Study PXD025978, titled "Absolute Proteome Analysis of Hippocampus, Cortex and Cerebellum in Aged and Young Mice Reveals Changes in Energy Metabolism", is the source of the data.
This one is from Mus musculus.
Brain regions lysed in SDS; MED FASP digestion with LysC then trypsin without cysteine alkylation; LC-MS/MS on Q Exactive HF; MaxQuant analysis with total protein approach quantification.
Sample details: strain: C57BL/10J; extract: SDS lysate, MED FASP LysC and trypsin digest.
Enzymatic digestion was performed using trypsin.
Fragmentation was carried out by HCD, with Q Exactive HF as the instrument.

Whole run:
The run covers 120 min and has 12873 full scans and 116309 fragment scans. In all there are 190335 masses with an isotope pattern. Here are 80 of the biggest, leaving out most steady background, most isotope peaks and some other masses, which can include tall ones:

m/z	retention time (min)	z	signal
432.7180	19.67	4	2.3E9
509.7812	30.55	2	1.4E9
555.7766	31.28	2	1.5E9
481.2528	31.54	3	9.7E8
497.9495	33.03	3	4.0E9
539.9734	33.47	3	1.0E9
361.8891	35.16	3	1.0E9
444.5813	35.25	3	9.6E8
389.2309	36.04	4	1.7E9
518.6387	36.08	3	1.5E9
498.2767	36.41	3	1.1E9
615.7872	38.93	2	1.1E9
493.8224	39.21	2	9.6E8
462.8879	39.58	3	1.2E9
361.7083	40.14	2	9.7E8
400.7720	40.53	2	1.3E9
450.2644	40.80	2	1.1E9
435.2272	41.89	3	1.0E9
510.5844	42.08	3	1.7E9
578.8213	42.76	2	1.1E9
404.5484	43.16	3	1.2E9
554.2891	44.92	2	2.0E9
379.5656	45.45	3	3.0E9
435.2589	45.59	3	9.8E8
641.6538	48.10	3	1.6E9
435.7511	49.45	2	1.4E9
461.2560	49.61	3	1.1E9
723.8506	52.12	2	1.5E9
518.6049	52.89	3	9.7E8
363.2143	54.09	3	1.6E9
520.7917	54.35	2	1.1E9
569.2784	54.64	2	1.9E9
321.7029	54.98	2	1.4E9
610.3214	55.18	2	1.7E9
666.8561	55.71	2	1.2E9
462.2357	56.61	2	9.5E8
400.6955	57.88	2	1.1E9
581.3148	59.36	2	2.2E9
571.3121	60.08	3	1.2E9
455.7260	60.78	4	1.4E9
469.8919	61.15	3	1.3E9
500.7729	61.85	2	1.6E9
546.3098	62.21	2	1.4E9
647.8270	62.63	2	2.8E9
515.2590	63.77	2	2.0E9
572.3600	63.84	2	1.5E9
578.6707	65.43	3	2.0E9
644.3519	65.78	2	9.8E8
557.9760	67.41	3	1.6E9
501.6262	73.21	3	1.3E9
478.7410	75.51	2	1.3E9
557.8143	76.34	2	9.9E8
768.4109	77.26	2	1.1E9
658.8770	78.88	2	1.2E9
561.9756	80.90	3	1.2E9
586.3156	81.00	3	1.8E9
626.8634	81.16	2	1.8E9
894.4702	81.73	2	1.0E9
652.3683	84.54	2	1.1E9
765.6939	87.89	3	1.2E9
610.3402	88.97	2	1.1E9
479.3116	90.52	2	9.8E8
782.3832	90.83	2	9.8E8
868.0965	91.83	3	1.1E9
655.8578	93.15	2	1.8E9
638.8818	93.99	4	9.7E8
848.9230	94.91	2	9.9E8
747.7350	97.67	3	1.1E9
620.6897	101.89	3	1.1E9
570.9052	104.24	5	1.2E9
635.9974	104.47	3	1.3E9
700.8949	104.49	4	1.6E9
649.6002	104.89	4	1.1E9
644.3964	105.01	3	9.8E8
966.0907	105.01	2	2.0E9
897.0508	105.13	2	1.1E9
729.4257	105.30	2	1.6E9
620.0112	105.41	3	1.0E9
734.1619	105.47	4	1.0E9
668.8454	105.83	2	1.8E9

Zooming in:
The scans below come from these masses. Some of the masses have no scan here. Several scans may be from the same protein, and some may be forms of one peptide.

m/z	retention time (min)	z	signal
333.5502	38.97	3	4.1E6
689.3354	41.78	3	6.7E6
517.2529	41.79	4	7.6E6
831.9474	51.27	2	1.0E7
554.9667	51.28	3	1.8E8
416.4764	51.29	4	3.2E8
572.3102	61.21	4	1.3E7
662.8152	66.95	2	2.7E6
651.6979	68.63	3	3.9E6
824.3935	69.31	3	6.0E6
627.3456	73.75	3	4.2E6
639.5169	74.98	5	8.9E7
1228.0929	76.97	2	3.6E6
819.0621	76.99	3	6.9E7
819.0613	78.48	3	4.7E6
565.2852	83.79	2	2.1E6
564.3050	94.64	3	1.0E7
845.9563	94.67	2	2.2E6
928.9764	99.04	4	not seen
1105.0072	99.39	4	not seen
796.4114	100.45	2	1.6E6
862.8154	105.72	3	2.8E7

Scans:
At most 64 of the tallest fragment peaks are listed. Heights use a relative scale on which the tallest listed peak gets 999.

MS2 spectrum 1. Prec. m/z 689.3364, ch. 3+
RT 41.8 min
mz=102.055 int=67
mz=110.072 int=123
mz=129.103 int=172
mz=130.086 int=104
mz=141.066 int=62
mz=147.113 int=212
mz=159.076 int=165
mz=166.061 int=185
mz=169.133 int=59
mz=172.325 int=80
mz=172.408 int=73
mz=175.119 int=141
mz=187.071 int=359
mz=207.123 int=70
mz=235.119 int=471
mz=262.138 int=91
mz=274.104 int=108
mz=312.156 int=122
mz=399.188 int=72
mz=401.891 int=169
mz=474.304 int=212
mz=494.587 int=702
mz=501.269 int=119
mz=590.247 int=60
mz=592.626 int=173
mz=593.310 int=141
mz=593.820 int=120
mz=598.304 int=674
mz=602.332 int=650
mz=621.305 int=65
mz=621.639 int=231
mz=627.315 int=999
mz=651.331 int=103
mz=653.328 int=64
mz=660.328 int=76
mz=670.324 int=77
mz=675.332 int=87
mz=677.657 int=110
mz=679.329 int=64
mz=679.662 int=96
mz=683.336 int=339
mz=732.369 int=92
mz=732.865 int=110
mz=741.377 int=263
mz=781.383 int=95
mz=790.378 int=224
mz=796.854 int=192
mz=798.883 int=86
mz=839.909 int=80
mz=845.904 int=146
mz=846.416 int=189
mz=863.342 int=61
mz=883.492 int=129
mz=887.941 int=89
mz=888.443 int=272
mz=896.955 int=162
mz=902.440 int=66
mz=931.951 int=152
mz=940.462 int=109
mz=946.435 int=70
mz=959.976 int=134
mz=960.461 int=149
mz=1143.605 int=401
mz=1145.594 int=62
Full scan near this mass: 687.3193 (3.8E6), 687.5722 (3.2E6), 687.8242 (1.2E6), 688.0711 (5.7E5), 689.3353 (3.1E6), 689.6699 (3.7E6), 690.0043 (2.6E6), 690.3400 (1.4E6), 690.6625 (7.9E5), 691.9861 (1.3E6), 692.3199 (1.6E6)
Proposed peptide: GESPVDYDGGRTRSDIVSR, probability 90%
Protein: Protein disulfide-isomerase A6 (Pdia6, Q922R8)
Annotated peaks: E immonium = 102.055, a2+ = 159.076, y1+ = 175.119, b2+ = 187.071, b3+ = 274.104, int. PVD = 312.156, int. SPVD = 399.188, y4+ = 474.304, int. PVDYD = 590.247, y11-NH3++ = 593.820, y16+++ = 598.304, y11++ = 602.332, y17+++ = 627.315, y12-NH3++ = 651.331, y18+++ = 670.324, p-H2O+++ = 683.336, y13-H2O++ = 732.369, y13-NH3++ = 732.865, y13++ = 741.377, y14-NH3++ = 790.378, b15++ = 796.854, y14++ = 798.883, y15-NH3++ = 839.909, b8+ = 863.342, y16-H2O++ = 887.941, y16-NH3++ = 888.443, y16++ = 896.955, y17-NH3++ = 931.951, y17++ = 940.462, b18++ = 946.435

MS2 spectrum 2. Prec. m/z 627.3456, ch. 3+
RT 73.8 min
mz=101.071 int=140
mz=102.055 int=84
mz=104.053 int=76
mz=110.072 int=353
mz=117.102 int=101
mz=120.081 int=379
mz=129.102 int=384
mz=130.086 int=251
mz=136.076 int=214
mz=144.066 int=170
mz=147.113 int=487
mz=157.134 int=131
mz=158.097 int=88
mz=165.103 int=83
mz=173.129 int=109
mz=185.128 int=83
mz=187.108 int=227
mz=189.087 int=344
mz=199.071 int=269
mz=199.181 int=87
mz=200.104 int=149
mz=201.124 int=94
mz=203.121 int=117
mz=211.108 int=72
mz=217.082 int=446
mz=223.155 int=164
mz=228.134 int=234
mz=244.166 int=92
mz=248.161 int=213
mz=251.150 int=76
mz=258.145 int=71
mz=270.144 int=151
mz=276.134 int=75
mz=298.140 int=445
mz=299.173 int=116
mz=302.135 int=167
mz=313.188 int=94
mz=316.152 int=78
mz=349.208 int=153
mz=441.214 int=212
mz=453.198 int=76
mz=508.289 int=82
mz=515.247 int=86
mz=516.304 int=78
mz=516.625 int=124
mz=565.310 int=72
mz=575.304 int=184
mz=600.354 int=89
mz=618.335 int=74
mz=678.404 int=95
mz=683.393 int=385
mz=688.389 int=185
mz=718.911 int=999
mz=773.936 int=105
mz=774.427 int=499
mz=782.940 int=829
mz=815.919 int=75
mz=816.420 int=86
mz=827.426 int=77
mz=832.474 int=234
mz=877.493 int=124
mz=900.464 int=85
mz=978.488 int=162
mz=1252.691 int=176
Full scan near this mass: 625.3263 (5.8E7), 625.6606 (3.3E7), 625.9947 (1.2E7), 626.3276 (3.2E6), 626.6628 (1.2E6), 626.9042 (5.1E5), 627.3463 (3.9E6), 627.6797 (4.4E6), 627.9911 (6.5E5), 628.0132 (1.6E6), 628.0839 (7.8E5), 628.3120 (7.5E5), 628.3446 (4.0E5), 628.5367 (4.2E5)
Proposed peptide: DTVQALPVRPDLPETTK, probability 99%
Protein: Formin-2 (Fmn2, Q9JL04)
Annotated peaks: Q immonium = 101.071, E immonium = 102.055, y1-H2O+ = 129.102, y1-NH3+ = 130.086, y1+ = 147.113, int. AL-CO = 157.134, int. TV-CO = 173.129, int. AL = 185.128, a2+ = 189.087, b2-H2O+ = 199.071, int. QA = 200.104, int. TV = 201.124, b2+ = 217.082, int. VQ = 228.134, y2+ = 248.161, b3-H2O+ = 298.140, int. VQA = 299.173, int. QAL = 313.188, b3+ = 316.152, y3+ = 349.208, b5+ = 515.247, int. PVRPD = 565.310, y5+ = 575.304, y11-NH3++ = 618.335, y12++ = 683.393, y6+ = 688.389, y13++ = 718.911, y14-H2O++ = 773.936, y14-NH3++ = 774.427, y14++ = 782.940, y15++ = 832.474, y8+ = 900.464, y11+ = 1252.691

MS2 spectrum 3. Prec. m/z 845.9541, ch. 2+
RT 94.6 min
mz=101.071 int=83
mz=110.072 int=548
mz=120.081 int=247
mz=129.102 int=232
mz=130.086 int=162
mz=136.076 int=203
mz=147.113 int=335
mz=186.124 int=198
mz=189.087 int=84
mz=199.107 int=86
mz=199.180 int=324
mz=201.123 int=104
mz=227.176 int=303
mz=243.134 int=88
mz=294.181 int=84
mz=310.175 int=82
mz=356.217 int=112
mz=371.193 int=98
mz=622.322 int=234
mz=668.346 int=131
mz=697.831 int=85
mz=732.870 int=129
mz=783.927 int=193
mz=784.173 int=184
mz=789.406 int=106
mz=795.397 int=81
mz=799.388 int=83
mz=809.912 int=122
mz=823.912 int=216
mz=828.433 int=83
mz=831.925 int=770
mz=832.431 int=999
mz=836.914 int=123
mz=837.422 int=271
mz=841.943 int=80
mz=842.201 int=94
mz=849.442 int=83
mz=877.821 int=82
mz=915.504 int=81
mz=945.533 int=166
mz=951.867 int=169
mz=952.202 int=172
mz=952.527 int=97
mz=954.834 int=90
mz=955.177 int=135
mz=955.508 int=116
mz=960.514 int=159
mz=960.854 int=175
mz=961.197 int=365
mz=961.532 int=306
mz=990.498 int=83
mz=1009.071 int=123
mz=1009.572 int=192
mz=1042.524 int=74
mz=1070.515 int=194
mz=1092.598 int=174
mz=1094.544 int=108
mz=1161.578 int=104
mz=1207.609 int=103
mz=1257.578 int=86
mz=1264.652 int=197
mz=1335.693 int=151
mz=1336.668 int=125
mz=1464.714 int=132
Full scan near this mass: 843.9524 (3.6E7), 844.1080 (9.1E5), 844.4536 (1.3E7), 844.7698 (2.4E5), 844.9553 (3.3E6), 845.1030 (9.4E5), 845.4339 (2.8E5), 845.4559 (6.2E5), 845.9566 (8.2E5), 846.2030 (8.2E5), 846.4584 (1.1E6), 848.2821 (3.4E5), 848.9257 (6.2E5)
Proposed peptide: LLEAGDFICQALNRK, probability 99%
Protein: Hydroxymethylglutaryl-CoA lyase, mitochondrial (Hmgcl, P38060)
Annotated peaks: Q immonium = 101.071, F immonium = 120.081, y1-H2O+ = 129.102, y1-NH3+ = 130.086, y1+ = 147.113, a2+ = 199.180, b2+ = 227.176, b3+ = 356.217, int. LEAG = 371.193, y12++ = 668.346, y13++ = 732.870, y14++ = 789.406, y7+ = 832.431, p-NH3++ = 837.422, y8+ = 945.533, y9+ = 1092.598, b11+ = 1161.578, y10+ = 1207.609, y11+ = 1264.652, y12+ = 1335.693, y13+ = 1464.714

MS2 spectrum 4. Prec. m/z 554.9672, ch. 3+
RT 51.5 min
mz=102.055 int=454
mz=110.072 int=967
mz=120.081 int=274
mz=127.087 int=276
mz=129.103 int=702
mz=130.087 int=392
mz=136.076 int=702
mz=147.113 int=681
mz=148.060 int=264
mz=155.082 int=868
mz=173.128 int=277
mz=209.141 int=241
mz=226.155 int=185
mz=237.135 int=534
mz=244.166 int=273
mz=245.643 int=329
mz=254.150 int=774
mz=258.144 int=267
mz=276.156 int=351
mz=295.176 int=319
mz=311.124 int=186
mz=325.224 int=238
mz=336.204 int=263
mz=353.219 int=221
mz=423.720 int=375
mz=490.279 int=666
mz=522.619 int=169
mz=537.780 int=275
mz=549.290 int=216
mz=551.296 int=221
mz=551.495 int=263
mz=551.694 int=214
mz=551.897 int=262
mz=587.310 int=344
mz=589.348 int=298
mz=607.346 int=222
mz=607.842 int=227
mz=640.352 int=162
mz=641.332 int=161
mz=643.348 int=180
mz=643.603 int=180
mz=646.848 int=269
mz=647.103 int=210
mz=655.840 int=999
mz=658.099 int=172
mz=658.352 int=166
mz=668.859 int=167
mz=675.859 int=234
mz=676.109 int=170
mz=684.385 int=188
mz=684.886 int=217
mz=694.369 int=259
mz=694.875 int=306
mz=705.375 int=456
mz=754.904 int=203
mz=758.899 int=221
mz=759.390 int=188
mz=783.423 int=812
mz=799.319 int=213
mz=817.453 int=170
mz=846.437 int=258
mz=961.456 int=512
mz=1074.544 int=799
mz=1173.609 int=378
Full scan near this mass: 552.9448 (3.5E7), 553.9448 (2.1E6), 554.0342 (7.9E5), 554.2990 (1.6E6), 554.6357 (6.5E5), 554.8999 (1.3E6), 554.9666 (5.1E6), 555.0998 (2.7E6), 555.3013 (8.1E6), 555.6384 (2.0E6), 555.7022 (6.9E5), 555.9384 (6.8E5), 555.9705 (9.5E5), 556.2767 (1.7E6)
Proposed peptide: PGVVHVIDIDRGEEK, probability 99%
Protein: Aquaporin-4 (Aqp4, P55088)
Annotated peaks: E immonium = 102.055, H immonium = 110.072, a2+ = 127.087, y1-H2O+ = 129.103, y1-NH3+ = 130.087, y1+ = 147.113, b2+ = 155.082, int. VH-CO = 209.141, a3+ = 226.155, int. VH = 237.135, b5++ = 245.643, b3+ = 254.150, y2-H2O+ = 258.144, y2+ = 276.156, b6++ = 295.176, a4+ = 325.224, int. VVH = 336.204, b4+ = 353.219, y7++ = 423.720, b5+ = 490.279, y9++ = 537.780, p-NH3+++ = 549.290, y10++ = 587.310, b6+ = 589.348, y11++ = 655.840, b13++ = 694.369, b13++ isotope = 694.875, y12++ = 705.375, y13++ = 754.904, b14++ = 758.899, y14++ = 783.423, b8+ = 817.453, y7+ = 846.437, y8+ = 961.456, y9+ = 1074.544, y10+ = 1173.609

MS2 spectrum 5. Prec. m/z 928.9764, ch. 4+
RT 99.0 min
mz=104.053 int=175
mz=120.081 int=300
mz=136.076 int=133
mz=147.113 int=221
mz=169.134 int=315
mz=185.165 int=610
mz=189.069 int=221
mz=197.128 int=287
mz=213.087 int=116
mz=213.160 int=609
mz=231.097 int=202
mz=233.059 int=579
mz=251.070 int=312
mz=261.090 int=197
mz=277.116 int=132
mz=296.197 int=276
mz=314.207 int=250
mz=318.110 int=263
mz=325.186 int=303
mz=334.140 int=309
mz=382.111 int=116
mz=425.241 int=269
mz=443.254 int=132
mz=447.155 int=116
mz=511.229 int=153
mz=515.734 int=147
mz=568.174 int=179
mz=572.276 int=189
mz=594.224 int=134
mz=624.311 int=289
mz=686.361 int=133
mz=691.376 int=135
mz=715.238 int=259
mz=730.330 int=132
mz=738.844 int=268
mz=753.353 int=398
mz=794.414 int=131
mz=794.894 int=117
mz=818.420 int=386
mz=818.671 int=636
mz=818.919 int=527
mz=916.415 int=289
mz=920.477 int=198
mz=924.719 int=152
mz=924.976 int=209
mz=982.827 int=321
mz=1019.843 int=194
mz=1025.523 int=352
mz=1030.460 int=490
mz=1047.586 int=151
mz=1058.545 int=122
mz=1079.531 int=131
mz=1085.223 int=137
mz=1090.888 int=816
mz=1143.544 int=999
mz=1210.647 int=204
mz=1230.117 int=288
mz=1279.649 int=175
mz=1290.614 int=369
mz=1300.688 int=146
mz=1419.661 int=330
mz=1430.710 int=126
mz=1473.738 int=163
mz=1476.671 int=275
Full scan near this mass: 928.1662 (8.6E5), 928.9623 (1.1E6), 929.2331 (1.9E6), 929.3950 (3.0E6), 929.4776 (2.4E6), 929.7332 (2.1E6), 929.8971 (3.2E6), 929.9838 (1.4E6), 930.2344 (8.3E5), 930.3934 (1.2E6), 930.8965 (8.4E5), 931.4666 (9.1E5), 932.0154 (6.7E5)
Proposed peptide: VLTEPVQSTSLVGMLTRTPDSEAPDVESREDLIK, probability 90%
Protein: Protein phosphatase 1 regulatory subunit 21 (Ppp1r21, Q3TDD9)
Annotated peaks: M immonium = 104.053, y1+ = 147.113, a2+ = 185.165, b2+ = 213.160, b3-H2O+ = 296.197, b3+ = 314.207, int. PVQ = 325.186, b4-H2O+ = 425.241, b4+ = 443.254, y12++ = 686.361, p-NH3++++ = 924.719, p-NH3++++ isotope = 924.976, y27+++ = 982.827, y28+++ = 1025.523, y29+++ = 1058.545, y19++ = 1079.531, y30+++ = 1090.888, y22++ = 1230.117, y23++ = 1279.649, y11+ = 1300.688, y27++ = 1473.738

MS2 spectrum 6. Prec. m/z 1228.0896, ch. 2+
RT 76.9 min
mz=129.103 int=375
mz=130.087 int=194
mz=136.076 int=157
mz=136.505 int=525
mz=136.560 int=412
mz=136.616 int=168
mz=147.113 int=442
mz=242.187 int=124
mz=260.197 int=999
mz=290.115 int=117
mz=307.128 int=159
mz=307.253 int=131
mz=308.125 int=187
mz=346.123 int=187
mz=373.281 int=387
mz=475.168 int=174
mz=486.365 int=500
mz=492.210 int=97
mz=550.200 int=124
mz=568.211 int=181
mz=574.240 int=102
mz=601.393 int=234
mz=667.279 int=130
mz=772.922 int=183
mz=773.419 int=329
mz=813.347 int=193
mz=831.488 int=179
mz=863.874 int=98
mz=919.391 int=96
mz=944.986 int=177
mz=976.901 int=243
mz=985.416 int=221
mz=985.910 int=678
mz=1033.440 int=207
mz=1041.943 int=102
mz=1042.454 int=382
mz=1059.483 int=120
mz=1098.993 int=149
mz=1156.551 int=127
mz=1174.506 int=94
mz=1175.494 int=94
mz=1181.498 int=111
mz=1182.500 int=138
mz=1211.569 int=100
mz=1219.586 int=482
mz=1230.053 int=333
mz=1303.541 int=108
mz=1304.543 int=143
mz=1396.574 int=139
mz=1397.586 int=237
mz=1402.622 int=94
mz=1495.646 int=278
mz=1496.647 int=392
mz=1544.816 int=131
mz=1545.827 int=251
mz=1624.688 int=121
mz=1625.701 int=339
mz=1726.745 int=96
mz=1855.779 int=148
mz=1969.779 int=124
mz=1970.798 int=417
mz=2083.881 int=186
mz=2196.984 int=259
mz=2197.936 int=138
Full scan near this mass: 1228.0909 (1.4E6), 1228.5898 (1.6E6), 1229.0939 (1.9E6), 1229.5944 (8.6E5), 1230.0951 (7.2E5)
Proposed peptide: GSYMEVEDNRSQVETEDLILK, probability 99%
Protein: Aquaporin-4 (Aqp4, P55088)
Annotated peaks: y1-H2O+ = 129.103, y1-NH3+ = 130.087, Y immonium = 136.076, y1+ = 147.113, y2-H2O+ = 242.187, y2+ = 260.197, b3-H2O+ = 290.115, b3+ = 308.125, int. TED = 346.123, y3+ = 373.281, int. ETED = 475.168, y4+ = 486.365, b5-H2O+ = 550.200, b5+ = 568.211, y5+ = 601.393, b6+ = 667.279, y13++ = 772.922, y13++ isotope = 773.419, y7+ = 831.488, b16-NH3++ = 919.391, b17-NH3++ = 976.901, b17++ = 985.416, b18-NH3++ = 1033.440, b18++ = 1041.943, b10+ = 1181.498, b10+ isotope = 1182.500, p-NH3++ = 1219.586, b12+ = 1396.574, b13+ = 1495.646, b13+ isotope = 1496.647, y13+ = 1544.816, b14+ = 1624.688, b17+ = 1969.779

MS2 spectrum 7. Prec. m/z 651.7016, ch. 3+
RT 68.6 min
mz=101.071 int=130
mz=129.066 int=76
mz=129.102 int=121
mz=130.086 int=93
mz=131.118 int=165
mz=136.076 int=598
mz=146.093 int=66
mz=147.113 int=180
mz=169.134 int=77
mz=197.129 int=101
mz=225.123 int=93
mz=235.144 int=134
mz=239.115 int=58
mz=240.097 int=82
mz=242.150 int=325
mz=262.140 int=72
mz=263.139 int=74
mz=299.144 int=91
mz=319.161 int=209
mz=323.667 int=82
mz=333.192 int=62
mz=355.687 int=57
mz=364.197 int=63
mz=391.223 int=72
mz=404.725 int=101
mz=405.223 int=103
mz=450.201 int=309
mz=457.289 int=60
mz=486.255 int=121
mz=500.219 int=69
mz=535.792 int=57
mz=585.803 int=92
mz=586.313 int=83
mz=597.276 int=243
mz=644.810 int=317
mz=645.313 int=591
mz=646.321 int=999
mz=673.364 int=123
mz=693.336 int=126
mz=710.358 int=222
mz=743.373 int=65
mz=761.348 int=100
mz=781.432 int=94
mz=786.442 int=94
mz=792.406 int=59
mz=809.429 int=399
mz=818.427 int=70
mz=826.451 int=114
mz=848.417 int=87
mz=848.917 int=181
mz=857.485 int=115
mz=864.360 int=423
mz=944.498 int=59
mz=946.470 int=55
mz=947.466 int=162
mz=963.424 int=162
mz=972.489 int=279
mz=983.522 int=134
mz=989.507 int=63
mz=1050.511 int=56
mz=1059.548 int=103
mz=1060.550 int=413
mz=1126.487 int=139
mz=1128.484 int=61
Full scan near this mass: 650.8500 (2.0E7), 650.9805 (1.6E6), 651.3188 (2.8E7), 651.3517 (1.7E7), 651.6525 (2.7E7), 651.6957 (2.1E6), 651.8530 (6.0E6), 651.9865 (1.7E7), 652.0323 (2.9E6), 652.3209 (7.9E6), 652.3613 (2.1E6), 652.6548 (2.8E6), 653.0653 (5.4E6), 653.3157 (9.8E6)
Proposed peptide: RVELLQDELALSEPRGK, probability 90%
Protein: Protein phosphatase 1 regulatory subunit 21 (Ppp1r21, Q3TDD9)
Annotated peaks: Q immonium = 101.071, y1-H2O+ = 129.102, y1-NH3+ = 130.086, y1+ = 147.113, y4+ = 457.289, y6+ = 673.364, y7+ = 786.442, y8+ = 857.485, b8+ = 983.522
Probably co-isolated: QQNSRLVYVCDPVMGDK [z=3] - y2+ = 262.140, y3+ = 319.161, y4+ = 450.201, y6+ = 646.321, y7+ = 761.348, b7+ = 826.451, y8+ = 864.360, y9+ = 963.424, y10+ = 1126.487

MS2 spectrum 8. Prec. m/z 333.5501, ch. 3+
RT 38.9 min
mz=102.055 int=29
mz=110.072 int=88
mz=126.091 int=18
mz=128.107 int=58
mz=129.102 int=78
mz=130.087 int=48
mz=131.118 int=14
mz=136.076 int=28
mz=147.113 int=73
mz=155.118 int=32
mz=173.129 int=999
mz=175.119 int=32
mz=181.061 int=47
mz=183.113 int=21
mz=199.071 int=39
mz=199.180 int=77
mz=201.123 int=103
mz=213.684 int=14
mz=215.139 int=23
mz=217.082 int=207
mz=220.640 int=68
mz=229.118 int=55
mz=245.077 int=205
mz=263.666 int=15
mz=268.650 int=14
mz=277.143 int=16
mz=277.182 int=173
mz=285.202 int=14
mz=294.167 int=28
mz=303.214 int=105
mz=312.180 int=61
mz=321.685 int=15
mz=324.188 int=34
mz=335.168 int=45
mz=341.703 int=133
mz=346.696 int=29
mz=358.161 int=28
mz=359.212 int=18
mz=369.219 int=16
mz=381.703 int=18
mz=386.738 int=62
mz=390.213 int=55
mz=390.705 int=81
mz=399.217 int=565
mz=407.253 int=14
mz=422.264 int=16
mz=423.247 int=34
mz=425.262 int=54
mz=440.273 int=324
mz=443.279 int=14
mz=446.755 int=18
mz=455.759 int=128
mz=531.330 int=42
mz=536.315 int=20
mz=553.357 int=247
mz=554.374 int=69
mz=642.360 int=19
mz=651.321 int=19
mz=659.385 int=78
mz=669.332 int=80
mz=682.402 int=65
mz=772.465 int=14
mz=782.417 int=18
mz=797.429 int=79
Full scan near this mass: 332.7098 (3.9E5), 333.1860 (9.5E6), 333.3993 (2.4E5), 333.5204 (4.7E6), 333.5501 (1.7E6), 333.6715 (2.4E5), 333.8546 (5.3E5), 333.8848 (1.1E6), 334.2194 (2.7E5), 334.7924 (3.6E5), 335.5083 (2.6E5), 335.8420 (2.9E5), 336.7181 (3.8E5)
Proposed peptide: LILQERVK, probability 85%; or other, probability 15%
Protein: Formin-2 (Fmn2, Q9JL04) (or a close relative)
Annotated peaks: E immonium = 102.055, y1-H2O+ = 129.102, y1-NH3+ = 130.087, y1+ = 147.113, a2+ = 199.180, y5-NH3++ = 321.685, y6++ = 386.738, y7++ = 443.279, y4+ = 531.330, y5-NH3+ = 642.360, y5+ = 659.385, y6+ = 772.465

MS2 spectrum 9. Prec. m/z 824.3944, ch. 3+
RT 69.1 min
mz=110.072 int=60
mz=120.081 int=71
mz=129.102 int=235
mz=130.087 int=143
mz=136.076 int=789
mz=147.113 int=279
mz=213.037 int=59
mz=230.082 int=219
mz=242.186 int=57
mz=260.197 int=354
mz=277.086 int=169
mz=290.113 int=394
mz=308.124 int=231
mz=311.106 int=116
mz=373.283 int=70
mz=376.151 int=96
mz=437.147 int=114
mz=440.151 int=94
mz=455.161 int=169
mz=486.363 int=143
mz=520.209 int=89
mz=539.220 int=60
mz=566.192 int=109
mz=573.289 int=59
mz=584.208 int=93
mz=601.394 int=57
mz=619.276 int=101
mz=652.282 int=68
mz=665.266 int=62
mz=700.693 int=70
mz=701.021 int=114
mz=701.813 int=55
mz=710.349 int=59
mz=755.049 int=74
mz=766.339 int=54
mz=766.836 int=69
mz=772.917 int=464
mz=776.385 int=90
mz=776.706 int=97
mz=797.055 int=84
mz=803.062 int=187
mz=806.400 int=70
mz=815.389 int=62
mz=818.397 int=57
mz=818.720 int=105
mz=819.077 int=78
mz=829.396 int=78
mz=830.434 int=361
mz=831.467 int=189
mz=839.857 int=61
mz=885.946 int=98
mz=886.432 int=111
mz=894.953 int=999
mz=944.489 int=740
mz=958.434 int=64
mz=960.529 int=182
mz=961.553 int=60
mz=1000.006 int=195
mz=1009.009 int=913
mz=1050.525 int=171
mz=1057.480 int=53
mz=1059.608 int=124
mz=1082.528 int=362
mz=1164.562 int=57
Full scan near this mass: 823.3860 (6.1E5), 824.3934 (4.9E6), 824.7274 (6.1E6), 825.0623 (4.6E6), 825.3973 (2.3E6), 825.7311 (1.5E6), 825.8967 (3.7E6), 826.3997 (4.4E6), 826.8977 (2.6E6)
Compared with scan 6, the neutral mass is about 16.00 Da heavier. Shared peaks include that scan's b3+, y1+, y2+, y3+, y4+, y5+ and y13++. Shifted by that mass: scan 6's b5+ to 584.208.
Proposed peptide: GSYM[Oxidation]EVEDNRSQVETEDLILK, probability 99%
Protein: Aquaporin-4 (Aqp4, P55088)
Annotated peaks: y1-H2O+ = 129.102, y1-NH3+ = 130.087, Y immonium = 136.076, y1+ = 147.113, y2-H2O+ = 242.186, y2+ = 260.197, int. M[Oxidation]E = 277.086, b3-H2O+ = 290.113, b3+ = 308.124, int. YM[Oxidation] = 311.106, y3+ = 373.283, b4-H2O+ = 437.147, int. YM[Oxidation]E = 440.151, b4+ = 455.161, y4+ = 486.363, b5-CH4SO+ = 520.209, int. YM[Oxidation]EV = 539.220, b5-H2O+ = 566.192, b5+ = 584.208, y5+ = 601.394, b6-CH4SO+ = 619.276, b6-H2O+ = 665.266, y13++ = 772.917, p-CH4SO+++ = 803.062, p-H2O+++ = 818.397, p-NH3+++ = 818.720, y14++ = 830.434, y15-H2O++ = 885.946, y15-NH3++ = 886.432, y15++ = 894.953, y16++ = 944.489, y8+ = 960.529, y17-H2O++ = 1000.006, y17++ = 1009.009, y18-CH4SO++ = 1050.525, y18++ = 1082.528

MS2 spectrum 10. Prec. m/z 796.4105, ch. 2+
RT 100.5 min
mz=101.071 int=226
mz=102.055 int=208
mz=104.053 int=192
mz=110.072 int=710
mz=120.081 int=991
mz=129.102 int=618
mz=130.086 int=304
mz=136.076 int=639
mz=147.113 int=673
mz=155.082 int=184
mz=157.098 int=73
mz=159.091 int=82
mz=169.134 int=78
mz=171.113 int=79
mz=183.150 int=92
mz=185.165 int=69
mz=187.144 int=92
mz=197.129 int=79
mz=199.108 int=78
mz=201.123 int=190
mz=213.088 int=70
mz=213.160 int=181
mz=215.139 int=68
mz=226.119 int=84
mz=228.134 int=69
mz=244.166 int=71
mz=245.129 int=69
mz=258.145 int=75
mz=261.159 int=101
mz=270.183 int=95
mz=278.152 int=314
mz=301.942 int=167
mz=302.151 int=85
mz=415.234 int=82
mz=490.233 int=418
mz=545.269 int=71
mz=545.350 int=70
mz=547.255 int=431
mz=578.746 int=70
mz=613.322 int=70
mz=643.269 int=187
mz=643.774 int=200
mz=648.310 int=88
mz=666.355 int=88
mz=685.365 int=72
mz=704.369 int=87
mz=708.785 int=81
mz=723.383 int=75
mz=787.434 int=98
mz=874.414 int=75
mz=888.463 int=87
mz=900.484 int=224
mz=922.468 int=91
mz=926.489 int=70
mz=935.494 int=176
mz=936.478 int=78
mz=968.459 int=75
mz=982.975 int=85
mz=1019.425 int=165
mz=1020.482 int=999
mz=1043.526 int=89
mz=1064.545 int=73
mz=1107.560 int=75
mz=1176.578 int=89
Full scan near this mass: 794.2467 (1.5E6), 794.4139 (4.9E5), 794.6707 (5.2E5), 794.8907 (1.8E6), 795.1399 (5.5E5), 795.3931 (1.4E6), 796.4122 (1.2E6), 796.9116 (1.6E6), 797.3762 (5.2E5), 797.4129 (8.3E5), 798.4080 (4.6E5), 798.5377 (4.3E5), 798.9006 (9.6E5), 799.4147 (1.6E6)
Proposed peptide: FPGINYPVLTPN[Deamidated]MK, probability 98%
Protein: Hydroxymethylglutaryl-CoA lyase, mitochondrial (Hmgcl, P38060)
Annotated peaks: M immonium = 104.053, F immonium = 120.081, y1-H2O+ = 129.102, y1-NH3+ = 130.086, Y immonium = 136.076, y1+ = 147.113, b2+ = 245.129, y2+ = 278.152, b3+ = 302.151, b4+ = 415.234, y4+ = 490.233, int. PGINY = 545.269, y6+ = 704.369, b8+ = 888.463, y8+ = 900.484

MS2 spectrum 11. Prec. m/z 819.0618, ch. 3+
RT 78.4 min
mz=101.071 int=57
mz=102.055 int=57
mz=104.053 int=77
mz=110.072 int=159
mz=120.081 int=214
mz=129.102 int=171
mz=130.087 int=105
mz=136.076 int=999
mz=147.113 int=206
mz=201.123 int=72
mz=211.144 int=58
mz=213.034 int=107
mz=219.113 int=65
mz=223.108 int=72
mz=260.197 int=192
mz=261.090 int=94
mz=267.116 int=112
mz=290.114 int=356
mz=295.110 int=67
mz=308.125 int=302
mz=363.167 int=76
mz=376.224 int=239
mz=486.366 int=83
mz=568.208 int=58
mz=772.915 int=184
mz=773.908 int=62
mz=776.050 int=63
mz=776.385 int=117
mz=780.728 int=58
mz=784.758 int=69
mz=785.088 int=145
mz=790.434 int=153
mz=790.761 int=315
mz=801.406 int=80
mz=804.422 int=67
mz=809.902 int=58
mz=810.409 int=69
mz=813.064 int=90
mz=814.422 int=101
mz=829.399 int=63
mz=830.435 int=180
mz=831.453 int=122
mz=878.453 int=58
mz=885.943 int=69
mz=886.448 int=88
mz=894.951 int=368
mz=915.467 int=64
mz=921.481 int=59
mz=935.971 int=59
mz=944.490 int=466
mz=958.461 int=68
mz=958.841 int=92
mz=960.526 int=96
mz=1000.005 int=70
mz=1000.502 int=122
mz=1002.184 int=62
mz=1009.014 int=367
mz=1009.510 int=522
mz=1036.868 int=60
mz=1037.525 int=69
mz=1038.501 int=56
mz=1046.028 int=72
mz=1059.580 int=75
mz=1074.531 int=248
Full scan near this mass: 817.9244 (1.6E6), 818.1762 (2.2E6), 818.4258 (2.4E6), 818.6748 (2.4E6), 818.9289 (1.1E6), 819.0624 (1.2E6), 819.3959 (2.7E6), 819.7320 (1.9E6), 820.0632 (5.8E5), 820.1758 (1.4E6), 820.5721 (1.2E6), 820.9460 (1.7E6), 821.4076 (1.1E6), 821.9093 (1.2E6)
The same neutral mass as scan 6, in a different charge state. The peaks in common include scan 6's b3+, b5+, y1+, y2+, y4+ and y13++.
Proposed peptide: GSYMEVEDNRSQVETEDLILK, probability 99%
Protein: Aquaporin-4 (Aqp4, P55088)
Annotated peaks: Q immonium = 101.071, E immonium = 102.055, M immonium = 104.053, y1-H2O+ = 129.102, y1-NH3+ = 130.087, Y immonium = 136.076, y1+ = 147.113, y2+ = 260.197, int. ME = 261.090, int. YM-CO = 267.116, b3-H2O+ = 290.114, int. YM = 295.110, b3+ = 308.125, y4+ = 486.366, b5+ = 568.208, y13++ = 772.915, p-H2O+++ = 813.064, y14++ = 830.435, y15-H2O++ = 885.943, y15-NH3++ = 886.448, y15++ = 894.951, y16-NH3++ = 935.971, y16++ = 944.490, y8+ = 960.526, y17-H2O++ = 1000.005, y17-NH3++ = 1000.502, y17++ = 1009.014, y17++ isotope = 1009.510, y18++ = 1074.531

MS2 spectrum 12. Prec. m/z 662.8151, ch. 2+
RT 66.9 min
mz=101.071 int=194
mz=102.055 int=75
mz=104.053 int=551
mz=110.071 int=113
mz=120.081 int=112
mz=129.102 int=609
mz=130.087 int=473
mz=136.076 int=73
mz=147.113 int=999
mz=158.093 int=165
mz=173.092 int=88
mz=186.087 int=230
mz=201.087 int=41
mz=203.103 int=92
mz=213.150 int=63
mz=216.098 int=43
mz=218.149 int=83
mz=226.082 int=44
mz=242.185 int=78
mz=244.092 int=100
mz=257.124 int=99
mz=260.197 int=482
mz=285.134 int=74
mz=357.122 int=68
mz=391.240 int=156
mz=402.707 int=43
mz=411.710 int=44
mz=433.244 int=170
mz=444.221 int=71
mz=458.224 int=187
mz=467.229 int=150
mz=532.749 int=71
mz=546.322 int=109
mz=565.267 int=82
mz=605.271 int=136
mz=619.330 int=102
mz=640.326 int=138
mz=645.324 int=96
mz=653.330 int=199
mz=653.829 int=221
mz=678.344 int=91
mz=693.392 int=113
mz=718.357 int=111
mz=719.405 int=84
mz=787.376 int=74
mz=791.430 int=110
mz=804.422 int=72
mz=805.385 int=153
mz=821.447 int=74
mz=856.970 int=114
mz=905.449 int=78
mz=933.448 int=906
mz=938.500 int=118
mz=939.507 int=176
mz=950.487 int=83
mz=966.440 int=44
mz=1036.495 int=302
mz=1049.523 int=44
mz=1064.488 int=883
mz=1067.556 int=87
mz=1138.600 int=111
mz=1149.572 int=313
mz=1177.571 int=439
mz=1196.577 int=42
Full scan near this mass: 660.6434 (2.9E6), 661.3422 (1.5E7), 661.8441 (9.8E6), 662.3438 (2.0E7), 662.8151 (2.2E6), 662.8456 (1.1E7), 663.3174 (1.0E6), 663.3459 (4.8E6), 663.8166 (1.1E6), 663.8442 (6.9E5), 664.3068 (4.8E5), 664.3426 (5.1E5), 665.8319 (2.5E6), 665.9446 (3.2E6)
Proposed peptide: ENMEQFISQAK, probability 99%
Protein: Formin-2 (Fmn2, Q9JL04)
Annotated peaks: Q immonium = 101.071, a1+ = 102.055, M immonium = 104.053, F immonium = 120.081, y1-H2O+ = 129.102, y1-NH3+ = 130.087, y1+ = 147.113, a2+ = 216.098, y2+ = 218.149, b2-H2O+ = 226.082, b2+ = 244.092, b3-H2O+ = 357.122, y4+ = 433.244, y8-NH3++ = 467.229, y9-NH3++ = 532.749, y5+ = 546.322, y6+ = 693.392, y7-NH3+ = 804.422, y7+ = 821.447, y8+ = 950.487, y9-NH3+ = 1064.488, y10-H2O+ = 1177.571
Probably co-isolated: TTMRDLSQMLK [z=2] - b2+ = 203.103, y2+ = 260.197, b5+ = 605.271, b6+ = 718.357, y6+ = 719.405, b7+ = 805.385, b8+ = 933.448

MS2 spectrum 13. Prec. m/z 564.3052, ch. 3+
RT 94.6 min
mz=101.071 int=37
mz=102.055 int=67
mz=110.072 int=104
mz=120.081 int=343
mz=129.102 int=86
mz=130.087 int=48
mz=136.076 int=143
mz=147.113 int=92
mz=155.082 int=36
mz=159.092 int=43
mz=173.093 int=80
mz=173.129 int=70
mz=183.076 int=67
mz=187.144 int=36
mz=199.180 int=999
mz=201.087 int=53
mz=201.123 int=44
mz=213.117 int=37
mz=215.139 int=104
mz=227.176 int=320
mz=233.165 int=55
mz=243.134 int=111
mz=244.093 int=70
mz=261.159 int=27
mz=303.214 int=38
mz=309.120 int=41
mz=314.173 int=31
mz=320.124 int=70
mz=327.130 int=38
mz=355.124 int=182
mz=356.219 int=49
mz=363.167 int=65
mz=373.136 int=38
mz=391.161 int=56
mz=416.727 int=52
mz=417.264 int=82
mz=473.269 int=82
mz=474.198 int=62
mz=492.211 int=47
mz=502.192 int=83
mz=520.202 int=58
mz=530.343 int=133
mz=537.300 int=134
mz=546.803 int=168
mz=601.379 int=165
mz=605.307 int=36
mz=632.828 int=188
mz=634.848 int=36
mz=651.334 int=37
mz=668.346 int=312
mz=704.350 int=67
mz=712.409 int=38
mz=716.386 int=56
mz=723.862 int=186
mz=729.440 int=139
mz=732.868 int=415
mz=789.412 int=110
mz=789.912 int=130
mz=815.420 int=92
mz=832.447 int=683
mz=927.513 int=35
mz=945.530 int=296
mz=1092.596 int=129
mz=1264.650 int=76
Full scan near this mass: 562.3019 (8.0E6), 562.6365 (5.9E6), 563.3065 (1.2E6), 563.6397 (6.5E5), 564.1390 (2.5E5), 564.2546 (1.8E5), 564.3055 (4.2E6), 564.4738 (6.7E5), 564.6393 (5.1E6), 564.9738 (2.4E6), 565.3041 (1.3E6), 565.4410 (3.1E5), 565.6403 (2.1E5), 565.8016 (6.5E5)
The same neutral mass as scan 3, in a different charge state and at about the same time. The peaks in common include scan 3's y1+, y7+, y8+, y9+, y11+, y12++, y13++ and y14++.
Proposed peptide: LLEAGDFICQALNRK, probability 99%
Protein: Hydroxymethylglutaryl-CoA lyase, mitochondrial (Hmgcl, P38060)
Annotated peaks: Q immonium = 101.071, E immonium = 102.055, F immonium = 120.081, y1-H2O+ = 129.102, y1-NH3+ = 130.087, y1+ = 147.113, int. EA-CO = 173.093, int. EA-H2O = 183.076, a2+ = 199.180, int. EA = 201.087, int. LE-CO = 215.139, b2+ = 227.176, int. FI-CO = 233.165, int. LE = 243.134, int. AGD = 244.093, int. FI = 261.159, y2+ = 303.214, int. LEA = 314.173, int. GDF = 320.124, b3+ = 356.219, int. EAGD = 373.136, int. AGDF = 391.161, y7++ = 416.727, y8++ = 473.269, y4+ = 530.343, y9++ = 546.803, y5+ = 601.379, y11++ = 632.828, y12++ = 668.346, y6-NH3+ = 712.409, y13-H2O++ = 723.862, y6+ = 729.440, y13++ = 732.868, y14++ = 789.412, y14++ isotope = 789.912, y7-NH3+ = 815.420, y7+ = 832.447, y8+ = 945.530, y9+ = 1092.596, y11+ = 1264.650

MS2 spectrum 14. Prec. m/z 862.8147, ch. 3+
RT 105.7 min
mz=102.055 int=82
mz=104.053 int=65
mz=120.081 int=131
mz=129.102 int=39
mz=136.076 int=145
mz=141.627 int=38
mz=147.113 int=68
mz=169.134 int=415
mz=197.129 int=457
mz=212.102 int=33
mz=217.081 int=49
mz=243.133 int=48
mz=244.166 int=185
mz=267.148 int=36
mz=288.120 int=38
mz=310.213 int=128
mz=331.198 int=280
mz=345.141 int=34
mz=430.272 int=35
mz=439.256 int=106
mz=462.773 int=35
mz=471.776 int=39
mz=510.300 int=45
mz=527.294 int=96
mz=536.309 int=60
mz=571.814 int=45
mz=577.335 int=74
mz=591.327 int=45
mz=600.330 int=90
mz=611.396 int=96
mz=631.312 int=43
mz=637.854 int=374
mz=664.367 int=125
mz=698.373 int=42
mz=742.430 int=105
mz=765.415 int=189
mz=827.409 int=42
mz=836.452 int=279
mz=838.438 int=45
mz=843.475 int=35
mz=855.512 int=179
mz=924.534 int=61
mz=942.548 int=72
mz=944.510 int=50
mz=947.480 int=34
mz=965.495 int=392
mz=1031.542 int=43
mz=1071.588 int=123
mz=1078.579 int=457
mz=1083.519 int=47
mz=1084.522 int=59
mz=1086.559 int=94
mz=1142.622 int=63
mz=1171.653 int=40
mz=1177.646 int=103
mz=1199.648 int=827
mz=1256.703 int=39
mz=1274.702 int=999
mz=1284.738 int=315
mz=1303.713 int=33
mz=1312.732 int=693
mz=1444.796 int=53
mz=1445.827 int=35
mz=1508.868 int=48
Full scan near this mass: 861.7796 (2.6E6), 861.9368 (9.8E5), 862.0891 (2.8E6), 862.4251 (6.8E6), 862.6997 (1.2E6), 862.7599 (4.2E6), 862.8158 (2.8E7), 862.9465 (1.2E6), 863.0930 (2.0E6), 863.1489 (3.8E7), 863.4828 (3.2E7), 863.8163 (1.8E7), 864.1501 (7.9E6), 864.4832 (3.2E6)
Proposed peptide: IRLIDMLSEAGLPVIEATSFVSPK, probability 99%
Protein: Hydroxymethylglutaryl-CoA lyase, mitochondrial (Hmgcl, P38060)
Annotated peaks: E immonium = 102.055, M immonium = 104.053, F immonium = 120.081, y1-H2O+ = 129.102, y1+ = 147.113, int. PV-CO = 169.134, int. PV = 197.129, int. SE = 217.081, int. IE = 243.133, y2+ = 244.166, int. SEA = 288.120, int. LPV = 310.213, y3+ = 331.198, int. SEAG = 345.141, int. PVIE = 439.256, b8-H2O++ = 462.773, b8++ = 471.776, b9-H2O++ = 527.294, b10++ = 571.814, y5+ = 577.335, b11-H2O++ = 591.327, b11++ = 600.330, y12++ = 637.854, y6+ = 664.367, b6+ = 742.430, y7+ = 765.415, y8+ = 836.452, b7+ = 855.512, b8-H2O+ = 924.534, b8+ = 942.548, y9-H2O+ = 947.480, y9+ = 965.495, b9+ = 1071.588, y10+ = 1078.579, b10+ = 1142.622, a11+ = 1171.653, y11+ = 1177.646, b11+ = 1199.648, y12+ = 1274.702, a12+ = 1284.738, b12+ = 1312.732, y14+ = 1444.796

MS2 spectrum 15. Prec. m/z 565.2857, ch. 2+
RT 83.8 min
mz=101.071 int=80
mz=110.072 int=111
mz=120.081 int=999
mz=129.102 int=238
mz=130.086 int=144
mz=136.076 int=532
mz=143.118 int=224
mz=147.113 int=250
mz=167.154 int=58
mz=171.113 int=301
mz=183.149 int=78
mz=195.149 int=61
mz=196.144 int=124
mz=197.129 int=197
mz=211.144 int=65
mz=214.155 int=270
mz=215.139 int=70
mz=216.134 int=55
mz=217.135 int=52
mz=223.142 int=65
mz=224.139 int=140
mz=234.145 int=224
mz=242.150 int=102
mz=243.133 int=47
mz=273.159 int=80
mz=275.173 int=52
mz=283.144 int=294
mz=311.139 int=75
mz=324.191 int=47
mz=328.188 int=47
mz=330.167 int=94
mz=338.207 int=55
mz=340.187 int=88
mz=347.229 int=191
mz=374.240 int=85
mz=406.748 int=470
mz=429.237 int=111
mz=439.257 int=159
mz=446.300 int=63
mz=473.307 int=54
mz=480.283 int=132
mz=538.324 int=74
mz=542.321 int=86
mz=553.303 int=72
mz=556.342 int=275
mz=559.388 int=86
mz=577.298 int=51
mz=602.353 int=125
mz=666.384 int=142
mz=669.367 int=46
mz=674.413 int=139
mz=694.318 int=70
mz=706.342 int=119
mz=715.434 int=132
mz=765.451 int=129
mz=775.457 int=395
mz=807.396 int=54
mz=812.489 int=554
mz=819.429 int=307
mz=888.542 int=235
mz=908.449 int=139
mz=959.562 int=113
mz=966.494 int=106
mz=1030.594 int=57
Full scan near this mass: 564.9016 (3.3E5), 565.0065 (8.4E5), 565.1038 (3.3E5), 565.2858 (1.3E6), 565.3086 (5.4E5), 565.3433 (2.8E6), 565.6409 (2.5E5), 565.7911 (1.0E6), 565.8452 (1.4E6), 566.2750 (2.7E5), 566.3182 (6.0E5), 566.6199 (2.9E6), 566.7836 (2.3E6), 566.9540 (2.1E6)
Proposed peptide: YFLEEMGIK, probability 99%
Protein: Vascular cell adhesion protein 1 (Vcam1, P29533)
Annotated peaks: F immonium = 120.081, y1-H2O+ = 129.102, y1-NH3+ = 130.086, Y immonium = 136.076, y1+ = 147.113, a2+ = 283.144, b2+ = 311.139, y5+ = 577.298, y6+ = 706.342, y7+ = 819.429, y8+ = 966.494
Probably co-isolated: QLITDLVISK [z=2] - y2+ = 234.145, b2+ = 242.150, y3+ = 347.229, y4+ = 446.300, y7+ = 775.457, y8+ = 888.542

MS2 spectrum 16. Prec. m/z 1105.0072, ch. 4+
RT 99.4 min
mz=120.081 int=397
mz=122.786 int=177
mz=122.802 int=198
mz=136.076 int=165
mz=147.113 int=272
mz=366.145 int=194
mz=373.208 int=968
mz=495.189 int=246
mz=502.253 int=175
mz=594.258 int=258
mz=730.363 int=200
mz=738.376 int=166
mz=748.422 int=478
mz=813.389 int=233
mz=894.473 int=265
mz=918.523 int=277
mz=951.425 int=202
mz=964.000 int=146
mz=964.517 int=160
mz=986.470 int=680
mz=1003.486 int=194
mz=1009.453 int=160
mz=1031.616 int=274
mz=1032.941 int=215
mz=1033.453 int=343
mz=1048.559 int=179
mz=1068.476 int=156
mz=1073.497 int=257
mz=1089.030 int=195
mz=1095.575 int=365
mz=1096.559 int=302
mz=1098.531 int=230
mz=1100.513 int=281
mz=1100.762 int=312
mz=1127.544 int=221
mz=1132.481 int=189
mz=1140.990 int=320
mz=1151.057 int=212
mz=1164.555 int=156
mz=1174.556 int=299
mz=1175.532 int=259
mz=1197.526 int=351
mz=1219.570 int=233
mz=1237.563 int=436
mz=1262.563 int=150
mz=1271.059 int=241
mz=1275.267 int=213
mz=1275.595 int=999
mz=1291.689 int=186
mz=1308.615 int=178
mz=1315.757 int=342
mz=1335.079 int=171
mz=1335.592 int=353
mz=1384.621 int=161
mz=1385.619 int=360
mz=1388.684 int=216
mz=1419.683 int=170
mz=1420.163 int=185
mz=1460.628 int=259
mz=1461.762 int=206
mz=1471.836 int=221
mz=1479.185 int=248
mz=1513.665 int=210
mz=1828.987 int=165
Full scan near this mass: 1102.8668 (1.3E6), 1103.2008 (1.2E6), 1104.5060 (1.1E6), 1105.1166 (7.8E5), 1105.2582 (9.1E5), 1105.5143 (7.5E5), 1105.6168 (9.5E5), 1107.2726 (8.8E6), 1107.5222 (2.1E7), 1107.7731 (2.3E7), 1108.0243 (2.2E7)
Proposed peptide: no peptide assigned

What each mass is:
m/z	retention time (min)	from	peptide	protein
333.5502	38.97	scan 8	LILQERVK	Fmn2 (or a close relative)
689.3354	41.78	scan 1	GESPVDYDGGRTRSDIVSR	Pdia6
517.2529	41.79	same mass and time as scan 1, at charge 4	GESPVDYDGGRTRSDIVSR	Pdia6
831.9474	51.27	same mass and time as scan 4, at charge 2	PGVVHVIDIDRGEEK	Aqp4
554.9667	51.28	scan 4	PGVVHVIDIDRGEEK	Aqp4
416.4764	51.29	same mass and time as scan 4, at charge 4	PGVVHVIDIDRGEEK	Aqp4
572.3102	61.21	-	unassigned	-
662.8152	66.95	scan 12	ENMEQFISQAK	Fmn2
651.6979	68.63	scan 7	RVELLQDELALSEPRGK	Ppp1r21
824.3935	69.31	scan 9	GSYM[Oxidation]EVEDNRSQVETEDLILK	Aqp4
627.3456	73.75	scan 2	DTVQALPVRPDLPETTK	Fmn2
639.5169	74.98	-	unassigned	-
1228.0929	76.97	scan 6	GSYMEVEDNRSQVETEDLILK	Aqp4
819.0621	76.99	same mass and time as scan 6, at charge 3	GSYMEVEDNRSQVETEDLILK	Aqp4
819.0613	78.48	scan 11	GSYMEVEDNRSQVETEDLILK	Aqp4
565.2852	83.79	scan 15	YFLEEMGIK	Vcam1
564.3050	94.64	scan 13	LLEAGDFICQALNRK	Hmgcl
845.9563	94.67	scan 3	LLEAGDFICQALNRK	Hmgcl
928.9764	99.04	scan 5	VLTEPVQSTSLVGMLTRTPDSEAPDVESREDLIK	Ppp1r21
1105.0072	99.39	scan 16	unassigned	-
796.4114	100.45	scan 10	FPGINYPVLTPN[Deamidated]MK	Hmgcl
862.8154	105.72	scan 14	IRLIDMLSEAGLPVIEATSFVSPK	Hmgcl

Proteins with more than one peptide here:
- Scans 2, 8 and 12: 3 peptides of Formin-2 (Fmn2, Q9JL04). These scans cover residues 248-264, 1467-1477 and 1538-1545 of its 1578 residues. 1 of the peptides could also come from a close relative.
- Scans 3, 10, 13 and 14: 3 peptides of Hydroxymethylglutaryl-CoA lyase, mitochondrial (Hmgcl, P38060). These scans cover residues 57-80, 98-111 and 299-313 of its 325 residues.
- Scans 4, 6, 9 and 11: 2 peptides of Aquaporin-4 (Aqp4, P55088). These scans cover residues 275-310 of its 323 residues.
- Scans 5 and 7: 2 peptides of Protein phosphatase 1 regulatory subunit 21 (Ppp1r21, Q3TDD9). These scans cover residues 72-88 and 635-668 of its 780 residues.